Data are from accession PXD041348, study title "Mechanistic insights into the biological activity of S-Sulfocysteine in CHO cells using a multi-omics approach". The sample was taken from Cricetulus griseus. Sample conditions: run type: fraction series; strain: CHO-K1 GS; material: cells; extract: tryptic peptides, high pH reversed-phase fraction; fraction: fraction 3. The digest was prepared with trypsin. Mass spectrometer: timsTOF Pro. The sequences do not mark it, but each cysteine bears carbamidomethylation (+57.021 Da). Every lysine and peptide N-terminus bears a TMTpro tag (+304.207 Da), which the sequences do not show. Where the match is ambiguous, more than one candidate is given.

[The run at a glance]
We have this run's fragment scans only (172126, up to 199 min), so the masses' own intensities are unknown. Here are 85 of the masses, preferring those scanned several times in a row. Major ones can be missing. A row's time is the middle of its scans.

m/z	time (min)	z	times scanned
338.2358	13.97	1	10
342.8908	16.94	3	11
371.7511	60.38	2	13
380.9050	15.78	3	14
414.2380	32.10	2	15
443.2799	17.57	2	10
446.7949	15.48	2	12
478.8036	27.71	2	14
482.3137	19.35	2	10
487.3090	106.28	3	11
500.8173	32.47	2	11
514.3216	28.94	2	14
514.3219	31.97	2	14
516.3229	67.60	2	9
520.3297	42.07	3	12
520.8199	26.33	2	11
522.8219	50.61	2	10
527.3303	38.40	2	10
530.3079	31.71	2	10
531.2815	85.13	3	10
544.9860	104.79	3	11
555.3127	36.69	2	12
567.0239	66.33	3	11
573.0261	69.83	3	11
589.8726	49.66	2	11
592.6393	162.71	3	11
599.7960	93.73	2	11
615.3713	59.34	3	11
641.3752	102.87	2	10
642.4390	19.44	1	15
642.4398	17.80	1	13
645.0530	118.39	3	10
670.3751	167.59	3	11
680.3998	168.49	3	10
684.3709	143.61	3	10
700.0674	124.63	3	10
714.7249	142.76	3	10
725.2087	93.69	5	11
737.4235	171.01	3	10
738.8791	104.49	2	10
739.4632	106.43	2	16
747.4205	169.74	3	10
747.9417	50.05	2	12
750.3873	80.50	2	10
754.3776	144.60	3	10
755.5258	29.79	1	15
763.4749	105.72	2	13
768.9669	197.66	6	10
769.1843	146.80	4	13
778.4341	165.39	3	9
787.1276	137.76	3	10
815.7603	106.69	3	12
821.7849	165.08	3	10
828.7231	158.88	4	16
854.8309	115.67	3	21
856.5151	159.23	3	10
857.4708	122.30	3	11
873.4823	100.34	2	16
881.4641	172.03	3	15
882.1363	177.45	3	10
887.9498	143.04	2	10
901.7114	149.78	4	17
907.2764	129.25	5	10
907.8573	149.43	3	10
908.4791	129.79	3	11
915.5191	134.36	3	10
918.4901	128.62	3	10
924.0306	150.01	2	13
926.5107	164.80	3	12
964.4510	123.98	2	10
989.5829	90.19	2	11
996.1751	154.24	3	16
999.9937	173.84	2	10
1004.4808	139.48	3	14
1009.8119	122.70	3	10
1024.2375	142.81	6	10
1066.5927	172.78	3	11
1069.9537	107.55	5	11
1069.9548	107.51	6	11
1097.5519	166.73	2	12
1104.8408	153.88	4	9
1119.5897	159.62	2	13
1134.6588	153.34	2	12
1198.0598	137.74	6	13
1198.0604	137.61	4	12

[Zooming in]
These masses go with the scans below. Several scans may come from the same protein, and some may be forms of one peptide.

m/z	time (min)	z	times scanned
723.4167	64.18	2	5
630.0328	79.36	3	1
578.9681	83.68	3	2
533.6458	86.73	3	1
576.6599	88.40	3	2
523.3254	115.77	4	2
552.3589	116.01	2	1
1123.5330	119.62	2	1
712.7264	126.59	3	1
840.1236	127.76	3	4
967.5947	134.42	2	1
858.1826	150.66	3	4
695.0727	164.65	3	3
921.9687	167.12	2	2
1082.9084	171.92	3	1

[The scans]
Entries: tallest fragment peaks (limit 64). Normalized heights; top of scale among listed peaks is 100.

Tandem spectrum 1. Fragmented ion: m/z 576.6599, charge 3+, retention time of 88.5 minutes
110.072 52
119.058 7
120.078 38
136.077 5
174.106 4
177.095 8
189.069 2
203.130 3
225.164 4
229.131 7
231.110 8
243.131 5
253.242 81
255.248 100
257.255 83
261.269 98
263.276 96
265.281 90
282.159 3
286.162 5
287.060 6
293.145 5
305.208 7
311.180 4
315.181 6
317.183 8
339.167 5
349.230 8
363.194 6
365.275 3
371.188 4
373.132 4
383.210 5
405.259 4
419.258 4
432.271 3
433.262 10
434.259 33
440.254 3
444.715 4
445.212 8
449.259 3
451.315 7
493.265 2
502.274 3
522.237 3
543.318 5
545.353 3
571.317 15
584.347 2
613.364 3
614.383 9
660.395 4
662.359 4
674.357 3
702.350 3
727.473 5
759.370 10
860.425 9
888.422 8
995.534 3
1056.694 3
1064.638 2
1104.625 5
Ranked matches:
#1 EHMGEILYK [0.99]
Protein: V-type proton ATPase catalytic subunit A (Atp6v1a, G3H066)
Labelled peaks: 110.072 H immonium; 136.077 Y immonium; 286.162 b2²⁺; 371.188 b4-H2O²⁺; 434.259 b1; 444.715 b5²⁺; 451.315 y1; 543.318 a2; 571.317 b2; 614.383 y2; 674.357 a3; 702.350 b3; 727.473 y3; 759.370 b4; 860.425 a5; 888.422 b5

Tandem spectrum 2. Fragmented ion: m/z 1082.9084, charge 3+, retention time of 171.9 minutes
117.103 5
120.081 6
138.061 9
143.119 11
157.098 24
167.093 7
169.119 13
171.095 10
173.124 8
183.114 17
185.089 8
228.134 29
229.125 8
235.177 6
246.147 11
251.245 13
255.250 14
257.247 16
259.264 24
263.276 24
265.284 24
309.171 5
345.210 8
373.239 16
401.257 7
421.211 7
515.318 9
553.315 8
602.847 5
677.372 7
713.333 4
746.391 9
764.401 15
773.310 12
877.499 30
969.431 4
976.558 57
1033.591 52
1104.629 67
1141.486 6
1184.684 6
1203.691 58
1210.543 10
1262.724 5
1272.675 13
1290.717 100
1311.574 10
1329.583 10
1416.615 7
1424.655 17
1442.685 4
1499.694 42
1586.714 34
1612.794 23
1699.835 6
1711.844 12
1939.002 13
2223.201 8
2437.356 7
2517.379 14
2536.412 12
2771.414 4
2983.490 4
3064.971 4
Ranked matches:
#1 EGSVSIVGAVSPPGGDFSDPVTSATLGIVQV [0.90]
Protein: V-type proton ATPase catalytic subunit A (Atp6v1a, G3H066)
Labelled peaks: 120.081 F immonium; 157.098 internal-VG; 228.134 y2-H2O; 246.147 y2; 345.210 y3; 515.318 y5; 677.372 b4; 746.391 b5-H2O; 764.401 b5; 877.499 b6; 976.558 b7; 1033.591 b8; 1104.629 b9; 1184.684 y12; 1203.691 b10; 1262.724 a11; 1290.717 b11; 1939.002 y20-H2O; 2771.414 b27-H2O

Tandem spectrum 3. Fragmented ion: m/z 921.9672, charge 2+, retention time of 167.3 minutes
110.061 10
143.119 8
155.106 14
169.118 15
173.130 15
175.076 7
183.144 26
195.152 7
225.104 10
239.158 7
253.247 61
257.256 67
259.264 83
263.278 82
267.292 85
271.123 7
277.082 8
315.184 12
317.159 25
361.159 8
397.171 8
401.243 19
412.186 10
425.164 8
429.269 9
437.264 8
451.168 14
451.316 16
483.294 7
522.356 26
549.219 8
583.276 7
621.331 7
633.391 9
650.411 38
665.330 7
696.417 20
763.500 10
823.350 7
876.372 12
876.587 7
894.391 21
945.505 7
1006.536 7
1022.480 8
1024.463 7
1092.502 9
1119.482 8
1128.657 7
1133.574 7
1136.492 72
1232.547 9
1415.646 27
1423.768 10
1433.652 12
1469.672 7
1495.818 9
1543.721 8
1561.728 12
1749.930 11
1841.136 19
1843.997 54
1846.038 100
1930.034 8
Ranked matches: no confident match

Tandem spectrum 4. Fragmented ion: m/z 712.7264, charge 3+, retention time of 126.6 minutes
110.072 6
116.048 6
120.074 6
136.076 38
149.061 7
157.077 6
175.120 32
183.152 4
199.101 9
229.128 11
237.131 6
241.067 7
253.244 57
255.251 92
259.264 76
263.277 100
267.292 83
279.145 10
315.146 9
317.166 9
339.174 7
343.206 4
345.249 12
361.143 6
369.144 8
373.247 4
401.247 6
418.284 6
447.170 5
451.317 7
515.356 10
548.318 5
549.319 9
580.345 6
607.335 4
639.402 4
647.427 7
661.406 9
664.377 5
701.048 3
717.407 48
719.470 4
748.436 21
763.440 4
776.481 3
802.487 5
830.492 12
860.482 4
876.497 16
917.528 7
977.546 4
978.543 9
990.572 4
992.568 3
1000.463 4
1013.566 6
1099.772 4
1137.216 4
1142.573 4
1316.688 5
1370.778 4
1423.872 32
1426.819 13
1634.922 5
Ranked matches:
#1 PLSDISNQTQSIYIPR [0.99]
Protein: V-type proton ATPase catalytic subunit A (Atp6v1a, G3H066)
Labelled peaks: 136.076 Y immonium; 175.120 y1; 515.356 b2; 548.318 y4; 661.406 y5; 717.407 b4; 748.436 y6; 830.492 b5; 876.497 y7; 917.528 b6; 977.546 y8; 1013.566 b7-H2O

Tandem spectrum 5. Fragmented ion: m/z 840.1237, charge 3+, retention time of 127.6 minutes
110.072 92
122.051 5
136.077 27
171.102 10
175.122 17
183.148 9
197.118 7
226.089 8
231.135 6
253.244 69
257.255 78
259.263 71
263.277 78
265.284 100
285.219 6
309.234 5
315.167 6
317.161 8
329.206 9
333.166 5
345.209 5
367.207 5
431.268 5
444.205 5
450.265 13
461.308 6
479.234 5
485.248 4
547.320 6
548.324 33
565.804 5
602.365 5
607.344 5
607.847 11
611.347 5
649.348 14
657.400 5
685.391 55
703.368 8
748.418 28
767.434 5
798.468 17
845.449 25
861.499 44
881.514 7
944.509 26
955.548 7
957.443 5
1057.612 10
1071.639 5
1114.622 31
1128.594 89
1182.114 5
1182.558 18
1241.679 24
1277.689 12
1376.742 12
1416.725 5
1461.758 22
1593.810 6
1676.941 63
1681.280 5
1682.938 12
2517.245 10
Ranked matches:
#1 VGSHITGGDIYGIVNENSLIR [0.99]
Protein: V-type proton ATPase catalytic subunit A (Atp6v1a, G3H066)
Labelled peaks: 110.072 H immonium; 136.077 Y immonium; 175.122 y1; 315.167 internal-NSL; 444.205 internal-ENSL; 450.265 b6²⁺; 461.308 b2; 602.365 y5; 657.400 a4; 685.391 b4; 798.468 b5; 845.449 y7; 881.514 b6-H2O; 944.509 y8; 1057.612 y9; 1114.622 y10; 1128.594 b9; 1241.679 b10; 1277.689 y11; 1461.758 b12
Another precursor seems to contribute: AGDTVIPLYVPQCGECK (3+), giving 611.347 y2; 649.348 b4; 748.418 b5; 861.499 b6; 957.443 y5; 1071.639 b8; 1182.558 y7

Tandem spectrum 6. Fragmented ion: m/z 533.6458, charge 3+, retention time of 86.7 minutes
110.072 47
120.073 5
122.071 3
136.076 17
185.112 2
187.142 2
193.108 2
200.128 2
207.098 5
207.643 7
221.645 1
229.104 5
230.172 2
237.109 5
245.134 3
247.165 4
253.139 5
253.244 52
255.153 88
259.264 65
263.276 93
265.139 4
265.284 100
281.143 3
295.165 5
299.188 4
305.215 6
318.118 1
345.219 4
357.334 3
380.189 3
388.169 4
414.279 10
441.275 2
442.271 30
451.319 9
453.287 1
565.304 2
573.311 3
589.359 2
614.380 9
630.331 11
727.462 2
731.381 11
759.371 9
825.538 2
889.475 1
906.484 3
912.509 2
Compared with scan 1, this peptide measures about 129.04 Da lighter. The peaks in common include that scan's y1, y2 and y3. Moved by the same mass, divided by the ion's charge: that scan's b2 to 442.271 (b1 here), b3 to 573.311 (b2 here), b4 to 630.331 (b3 here), b5 to 759.371 (b4 here), b5²⁺ to 380.189 (b4²⁺ here).
Ranked matches:
#1 HMGEILYK [0.90]
Protein: V-type proton ATPase catalytic subunit A (Atp6v1a, G3H066)
Labelled peaks: 110.072 H immonium; 136.076 Y immonium; 305.215 cleaved tag; 380.189 b4²⁺; 414.279 a1; 442.271 b1; 451.319 y1; 573.311 b2; 614.380 y2; 630.331 b3; 727.462 y3; 731.381 a4; 759.371 b4

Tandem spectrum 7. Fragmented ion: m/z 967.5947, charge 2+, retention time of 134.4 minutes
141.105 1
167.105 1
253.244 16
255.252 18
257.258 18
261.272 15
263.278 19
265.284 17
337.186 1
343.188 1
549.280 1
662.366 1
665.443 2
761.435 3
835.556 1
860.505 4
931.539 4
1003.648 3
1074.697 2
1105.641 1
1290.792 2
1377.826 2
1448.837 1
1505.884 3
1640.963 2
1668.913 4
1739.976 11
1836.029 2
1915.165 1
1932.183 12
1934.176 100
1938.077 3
Ranked matches:
#1 EDLVVAPAGITLK [0.90]
Protein: Inosine-5'-monophosphate dehydrogenase 2 (IMPDH2, P12269)
Labelled peaks: 549.280 b2; 662.366 b3; 665.443 y3; 761.435 b4; 835.556 y5; 860.505 b5; 931.539 b6; 1003.648 y7; 1074.697 y8; 1934.176 prec

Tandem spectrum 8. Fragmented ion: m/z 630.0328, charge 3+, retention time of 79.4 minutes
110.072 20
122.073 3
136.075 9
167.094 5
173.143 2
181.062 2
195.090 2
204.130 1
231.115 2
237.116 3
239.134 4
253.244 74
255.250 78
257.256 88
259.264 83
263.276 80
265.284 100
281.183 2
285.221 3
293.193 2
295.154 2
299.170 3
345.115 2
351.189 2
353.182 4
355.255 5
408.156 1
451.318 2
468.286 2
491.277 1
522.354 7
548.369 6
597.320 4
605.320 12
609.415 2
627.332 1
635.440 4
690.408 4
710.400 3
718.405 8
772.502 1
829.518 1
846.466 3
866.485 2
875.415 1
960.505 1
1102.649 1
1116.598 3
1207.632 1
Ranked matches:
#1 ADGGIQNVGHIAK [0.90]
Protein: Inosine-5'-monophosphate dehydrogenase 2 (IMPDH2, P12269)
Labelled peaks: 110.072 H immonium; 451.318 y1; 491.277 b2; 522.354 y2; 605.320 b4; 627.332 b10²⁺; 635.440 y3; 690.408 a5; 718.405 b5; 772.502 y4; 829.518 y5; 846.466 b6; 960.505 b7; 1116.598 b9

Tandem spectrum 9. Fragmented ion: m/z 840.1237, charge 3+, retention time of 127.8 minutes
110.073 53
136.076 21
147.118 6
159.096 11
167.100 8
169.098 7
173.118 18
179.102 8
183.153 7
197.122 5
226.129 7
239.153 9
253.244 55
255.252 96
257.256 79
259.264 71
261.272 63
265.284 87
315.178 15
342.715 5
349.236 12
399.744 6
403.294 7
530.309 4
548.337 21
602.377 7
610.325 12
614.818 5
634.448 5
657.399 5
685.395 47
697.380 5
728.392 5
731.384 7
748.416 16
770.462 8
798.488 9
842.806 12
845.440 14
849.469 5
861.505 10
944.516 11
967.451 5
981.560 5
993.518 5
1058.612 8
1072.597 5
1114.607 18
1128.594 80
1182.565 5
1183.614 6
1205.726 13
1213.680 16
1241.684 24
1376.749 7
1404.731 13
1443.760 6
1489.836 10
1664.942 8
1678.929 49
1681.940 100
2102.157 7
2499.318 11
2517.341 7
Same precursor as scan 5 and at about the same time. Shared peaks include scan 5's b4, b9, b10, y7, y8 and y10.
Ranked matches:
#1 VGSHITGGDIYGIVNENSLIR [0.90]
Protein: V-type proton ATPase catalytic subunit A (Atp6v1a, G3H066)
Labelled peaks: 110.073 H immonium; 136.076 Y immonium; 399.744 b5²⁺; 548.337 b3; 657.399 a4; 685.395 b4; 731.384 b12²⁺; 798.488 b5; 845.440 y7; 944.516 y8; 1114.607 y10; 1128.594 b9; 1213.680 a10; 1241.684 b10; 1376.749 a11; 1404.731 b11; 1443.760 b12-H2O

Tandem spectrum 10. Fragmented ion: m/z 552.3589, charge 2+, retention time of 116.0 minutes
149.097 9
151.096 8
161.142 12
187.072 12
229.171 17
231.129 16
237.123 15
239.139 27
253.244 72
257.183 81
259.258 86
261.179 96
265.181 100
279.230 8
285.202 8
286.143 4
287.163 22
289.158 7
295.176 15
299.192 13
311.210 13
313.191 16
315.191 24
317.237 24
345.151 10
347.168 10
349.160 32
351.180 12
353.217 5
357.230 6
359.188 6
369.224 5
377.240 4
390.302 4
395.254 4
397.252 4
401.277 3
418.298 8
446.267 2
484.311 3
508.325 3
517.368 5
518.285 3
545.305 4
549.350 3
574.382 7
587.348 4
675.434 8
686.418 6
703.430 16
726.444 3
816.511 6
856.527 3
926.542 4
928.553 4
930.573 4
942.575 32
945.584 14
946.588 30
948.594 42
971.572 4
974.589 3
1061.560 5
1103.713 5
Ranked matches:
#1 LVGELLR [0.45]
#2 LVGEIIR [0.45]
Mass alone cannot separate the I and L versions.
Protein: V-type proton ATPase catalytic subunit A (Atp6v1a, G3H066)
Labelled peaks (top candidate): 390.302 a1; 418.298 b1; 517.368 b2; 574.382 b3; 587.348 y5; 675.434 a4; 686.418 y6; 703.430 b4; 816.511 b5; 1103.713 prec

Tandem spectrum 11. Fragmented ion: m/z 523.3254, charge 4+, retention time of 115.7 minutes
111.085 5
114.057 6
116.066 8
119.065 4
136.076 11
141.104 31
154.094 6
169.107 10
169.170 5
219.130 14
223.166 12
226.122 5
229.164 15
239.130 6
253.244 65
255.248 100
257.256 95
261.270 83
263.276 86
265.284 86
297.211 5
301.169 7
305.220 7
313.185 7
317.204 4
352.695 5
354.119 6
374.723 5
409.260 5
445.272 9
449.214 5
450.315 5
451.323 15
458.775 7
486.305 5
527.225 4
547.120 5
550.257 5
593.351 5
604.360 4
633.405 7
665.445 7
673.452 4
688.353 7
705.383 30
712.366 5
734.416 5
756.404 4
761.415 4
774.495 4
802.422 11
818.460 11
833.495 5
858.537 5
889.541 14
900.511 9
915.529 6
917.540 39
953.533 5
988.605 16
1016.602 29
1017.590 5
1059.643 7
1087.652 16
Relative to scan 7, this peptide measures about 156.10 Da heavier. Shared peaks include that scan's y3. Moved by the same mass: scan 7's b2 to 705.383 (b3 here), b3 to 818.460 (b4 here), b4 to 917.540 (b5 here), b5 to 1016.602 (b6 here), b6 to 1087.652 (b7 here).
Ranked matches:
#1 REDLVVAPAGITLK [0.99]
Protein: Inosine-5'-monophosphate dehydrogenase 2 (IMPDH2, P12269)
Labelled peaks: 451.323 y1; 665.445 y3; 688.353 b3-NH3; 705.383 b3; 818.460 b4; 889.541 a5; 900.511 b5-NH3; 917.540 b5; 988.605 a6; 1016.602 b6; 1059.643 a7; 1087.652 b7

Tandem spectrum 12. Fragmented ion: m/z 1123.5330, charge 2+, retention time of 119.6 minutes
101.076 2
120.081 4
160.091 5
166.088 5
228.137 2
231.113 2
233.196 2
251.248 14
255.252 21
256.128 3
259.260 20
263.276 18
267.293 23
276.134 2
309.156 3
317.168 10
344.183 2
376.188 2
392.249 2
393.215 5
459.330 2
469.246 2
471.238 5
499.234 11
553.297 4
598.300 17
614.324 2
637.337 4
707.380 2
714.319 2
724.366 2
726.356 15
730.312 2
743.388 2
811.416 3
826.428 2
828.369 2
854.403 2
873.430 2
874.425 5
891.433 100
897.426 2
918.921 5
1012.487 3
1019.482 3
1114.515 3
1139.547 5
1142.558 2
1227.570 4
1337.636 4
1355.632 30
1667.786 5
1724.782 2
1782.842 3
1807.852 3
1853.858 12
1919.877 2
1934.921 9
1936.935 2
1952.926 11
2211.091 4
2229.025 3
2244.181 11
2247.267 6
Ranked matches:
#1 STGSSSSNQSQPGTGWVQF [0.99]
Protein: Adaptin ear-binding coat-associated protein 2 (Necap2, A0A8C2MHK8)
Labelled peaks: 120.081 F immonium; 166.088 y1; 256.128 internal-PGT; 276.134 y2-H2O; 376.188 y3-NH3; 392.249 b1; 393.215 y3; 471.238 internal-GWVQ; 598.300 internal-PGTGWV; 637.337 b4; 724.366 b5; 811.416 b6; 873.430 y8-H2O; 874.425 y8-NH3; 891.433 y8; 1012.487 b8; 1019.482 y9; 1114.515 prec-H2O²⁺; 1227.570 b10; 1337.636 b11-H2O; 1355.632 b11; 1667.786 b15; 1853.858 b16; 1934.921 b17-H2O; 1952.926 b17

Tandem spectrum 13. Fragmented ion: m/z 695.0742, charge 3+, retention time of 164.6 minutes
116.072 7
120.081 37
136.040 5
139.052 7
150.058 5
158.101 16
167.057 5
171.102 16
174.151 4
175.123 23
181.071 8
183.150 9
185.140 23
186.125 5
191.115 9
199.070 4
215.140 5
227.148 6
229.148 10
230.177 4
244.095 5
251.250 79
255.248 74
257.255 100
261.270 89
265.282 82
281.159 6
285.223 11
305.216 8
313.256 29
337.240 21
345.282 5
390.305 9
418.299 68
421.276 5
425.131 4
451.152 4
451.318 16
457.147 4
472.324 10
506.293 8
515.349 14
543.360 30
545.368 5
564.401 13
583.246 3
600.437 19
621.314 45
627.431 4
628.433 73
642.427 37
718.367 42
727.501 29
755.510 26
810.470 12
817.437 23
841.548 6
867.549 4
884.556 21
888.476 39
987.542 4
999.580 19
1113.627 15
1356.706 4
Ranked matches:
#1 LPIVNENDELVAIIAR [0.98]
Protein: Inosine-5'-monophosphate dehydrogenase 2 (IMPDH2, P12269)
Labelled peaks: 305.216 cleaved tag; 390.305 a1; 418.299 b1; 472.324 y4; 515.349 b2; 543.360 y5; 600.437 a3; 628.433 b3; 642.427 y6; 727.501 b4; 755.510 y7; 841.548 b5; 884.556 y8; 999.580 y9; 1113.627 y10; 1356.706 y12
Another precursor seems to contribute: SNDPVAVAFADMLK (3+), giving 451.318 y1; 564.401 y2; 621.314 b3; 718.367 b4; 810.470 y4; 817.437 b5; 888.476 b6; 987.542 b7

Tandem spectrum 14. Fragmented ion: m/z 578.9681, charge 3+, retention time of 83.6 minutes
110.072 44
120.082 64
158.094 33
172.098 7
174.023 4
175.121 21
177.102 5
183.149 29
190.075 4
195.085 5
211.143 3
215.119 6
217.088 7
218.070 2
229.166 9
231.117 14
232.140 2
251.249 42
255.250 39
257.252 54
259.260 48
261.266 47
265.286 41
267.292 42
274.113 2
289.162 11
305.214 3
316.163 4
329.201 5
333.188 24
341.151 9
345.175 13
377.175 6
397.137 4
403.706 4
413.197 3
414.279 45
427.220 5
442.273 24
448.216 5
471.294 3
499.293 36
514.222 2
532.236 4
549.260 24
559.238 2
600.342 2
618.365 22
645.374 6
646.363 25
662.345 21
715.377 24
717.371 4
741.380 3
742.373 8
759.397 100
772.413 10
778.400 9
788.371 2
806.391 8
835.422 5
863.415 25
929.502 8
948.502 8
Ranked matches:
#1 HGFCGIPITDTGR [0.99]
Protein: Inosine-5'-monophosphate dehydrogenase 2 (IMPDH2, P12269)
Labelled peaks: 110.072 H immonium; 120.082 F immonium; 158.094 y1-NH3; 175.121 y1; 183.149 internal-IP-CO; 211.143 internal-IP; 232.140 y2; 305.214 cleaved tag; 316.163 y3-NH3; 333.188 y3; 403.706 b4²⁺; 414.279 a1; 427.220 internal-PITD; 442.273 b1; 448.216 y4; 471.294 a2; 499.293 b2; 532.236 y5-NH3; 549.260 y5; 618.365 a3; 646.363 b3; 662.345 y6; 741.380 y7-H2O; 742.373 y7-NH3; 759.397 y7; 778.400 a4; 806.391 b4; 835.422 a5; 863.415 b5; 929.502 y9

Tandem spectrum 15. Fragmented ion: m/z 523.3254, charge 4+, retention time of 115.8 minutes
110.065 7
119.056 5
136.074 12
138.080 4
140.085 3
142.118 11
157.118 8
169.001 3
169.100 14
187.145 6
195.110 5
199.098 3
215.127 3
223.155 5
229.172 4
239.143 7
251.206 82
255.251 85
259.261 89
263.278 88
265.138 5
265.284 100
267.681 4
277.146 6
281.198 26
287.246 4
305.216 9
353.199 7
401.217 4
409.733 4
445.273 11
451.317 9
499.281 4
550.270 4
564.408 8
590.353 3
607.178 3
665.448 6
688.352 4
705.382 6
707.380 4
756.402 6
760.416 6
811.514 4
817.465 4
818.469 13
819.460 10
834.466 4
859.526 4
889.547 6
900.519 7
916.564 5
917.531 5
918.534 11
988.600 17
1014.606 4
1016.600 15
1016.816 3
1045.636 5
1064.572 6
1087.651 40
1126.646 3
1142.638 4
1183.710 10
Same precursor as scan 11 and at about the same time. Recurring here: scan 11's b3, b4, b5, b6, b7, y1 and y3.
Ranked matches:
#1 REDLVVAPAGITLK [0.99]
Protein: Inosine-5'-monophosphate dehydrogenase 2 (IMPDH2, P12269)
Labelled peaks: 353.199 b3²⁺; 401.217 b4-NH3²⁺; 409.733 b4²⁺; 451.317 y1; 564.408 y2; 590.353 b2; 665.448 y3; 688.352 b3-NH3; 705.382 b3; 818.469 b4; 889.547 y6-NH3; 900.519 b5-NH3; 917.531 b5; 988.600 a6; 1016.600 b6; 1045.636 prec²⁺; 1087.651 b7

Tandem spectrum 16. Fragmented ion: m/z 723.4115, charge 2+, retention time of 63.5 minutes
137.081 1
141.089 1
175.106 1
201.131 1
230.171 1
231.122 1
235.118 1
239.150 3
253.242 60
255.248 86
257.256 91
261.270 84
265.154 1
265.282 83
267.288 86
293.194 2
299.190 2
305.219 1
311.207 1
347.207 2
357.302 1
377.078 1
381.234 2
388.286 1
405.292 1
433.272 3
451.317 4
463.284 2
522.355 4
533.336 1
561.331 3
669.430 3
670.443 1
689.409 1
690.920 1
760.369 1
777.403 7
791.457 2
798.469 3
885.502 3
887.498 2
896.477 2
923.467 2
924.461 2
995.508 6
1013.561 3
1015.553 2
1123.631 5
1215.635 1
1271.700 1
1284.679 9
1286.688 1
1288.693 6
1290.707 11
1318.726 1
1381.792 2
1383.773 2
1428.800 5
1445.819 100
Ranked matches:
#1 QQSEFAK [0.90]
Protein: Adaptin ear-binding coat-associated protein 2 (Necap2, A0A8C2MHK8)
Labelled peaks: 433.272 b1; 451.317 y1; 522.355 y2; 533.336 a2; 561.331 b2; 669.430 y3; 760.369 b4-NH3; 777.403 b4; 798.469 y4; 885.502 y5; 896.477 a5; 924.461 b5; 995.508 b6; 1013.561 y6; 1445.819 prec

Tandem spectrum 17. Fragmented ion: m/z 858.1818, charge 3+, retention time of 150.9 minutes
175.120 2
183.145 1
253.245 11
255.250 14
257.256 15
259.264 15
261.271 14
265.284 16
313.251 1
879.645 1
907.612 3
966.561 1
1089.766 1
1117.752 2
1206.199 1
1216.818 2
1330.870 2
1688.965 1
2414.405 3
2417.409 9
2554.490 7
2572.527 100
Against scan 13, the neutral mass is about 489.32 Da heavier. Shifted by that mass: scan 13's b1 to 907.612 (b3 here), b3 to 1117.752 (b5 here), b4 to 1216.818 (b6 here), b5 to 1330.870 (b7 here).
Ranked matches:
#1 GKLPIVNENDELVAIIAR [0.65]
#2 GKLPIVNDQDELVAIIAR [0.25]
Another sequence also explains some of the peaks.
Protein: Inosine-5'-monophosphate dehydrogenase 2 (IMPDH2, P12269), if the peptide is right
Labelled peaks (top candidate): 175.120 y1; 907.612 b3; 1117.752 b5; 1216.818 b6; 1330.870 b7; 1688.965 b10; 2572.527 prec

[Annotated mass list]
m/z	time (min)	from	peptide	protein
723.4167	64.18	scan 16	QQSEFAK	Necap2
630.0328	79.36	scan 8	ADGGIQNVGHIAK	IMPDH2
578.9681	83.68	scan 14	HGFCGIPITDTGR	IMPDH2
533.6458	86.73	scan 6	HMGEILYK	Atp6v1a
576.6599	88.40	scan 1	EHMGEILYK	Atp6v1a
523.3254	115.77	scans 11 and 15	REDLVVAPAGITLK	IMPDH2
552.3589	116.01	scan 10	LVGELLR (I or L uncertain)	Atp6v1a
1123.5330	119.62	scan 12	STGSSSSNQSQPGTGWVQF	Necap2
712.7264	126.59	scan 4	PLSDISNQTQSIYIPR	Atp6v1a
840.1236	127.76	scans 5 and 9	VGSHITGGDIYGIVNENSLIR	Atp6v1a
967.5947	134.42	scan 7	EDLVVAPAGITLK	IMPDH2
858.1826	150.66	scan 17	GKLPIVNENDELVAIIAR (uncertain)	IMPDH2, if the peptide is right
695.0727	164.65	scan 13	LPIVNENDELVAIIAR	IMPDH2
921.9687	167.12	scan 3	unknown	-
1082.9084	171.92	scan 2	EGSVSIVGAVSPPGGDFSDPVTSATLGIVQV	Atp6v1a

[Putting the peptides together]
- Scans 1, 2, 4, 5, 6, 9 and 10: 6 peptides of V-type proton ATPase catalytic subunit A (Atp6v1a, G3H066). These scans cover residues 50-56, 105-120, 143-163, 401-431 and 572-580 of its 617 residues.
- Scans 7, 8, 11, 13, 14 and 15: 5 peptides of Inosine-5'-monophosphate dehydrogenase 2 (IMPDH2, P12269). These scans cover residues 137-149, 182-195, 209-224 and 363-375 of its 514 residues. Scan 17 may belong here too.
- Scans 12 and 16: 2 peptides of Adaptin ear-binding coat-associated protein 2 (Necap2, A0A8C2MHK8). These scans cover residues 131-137 and 249-267 of its 267 residues.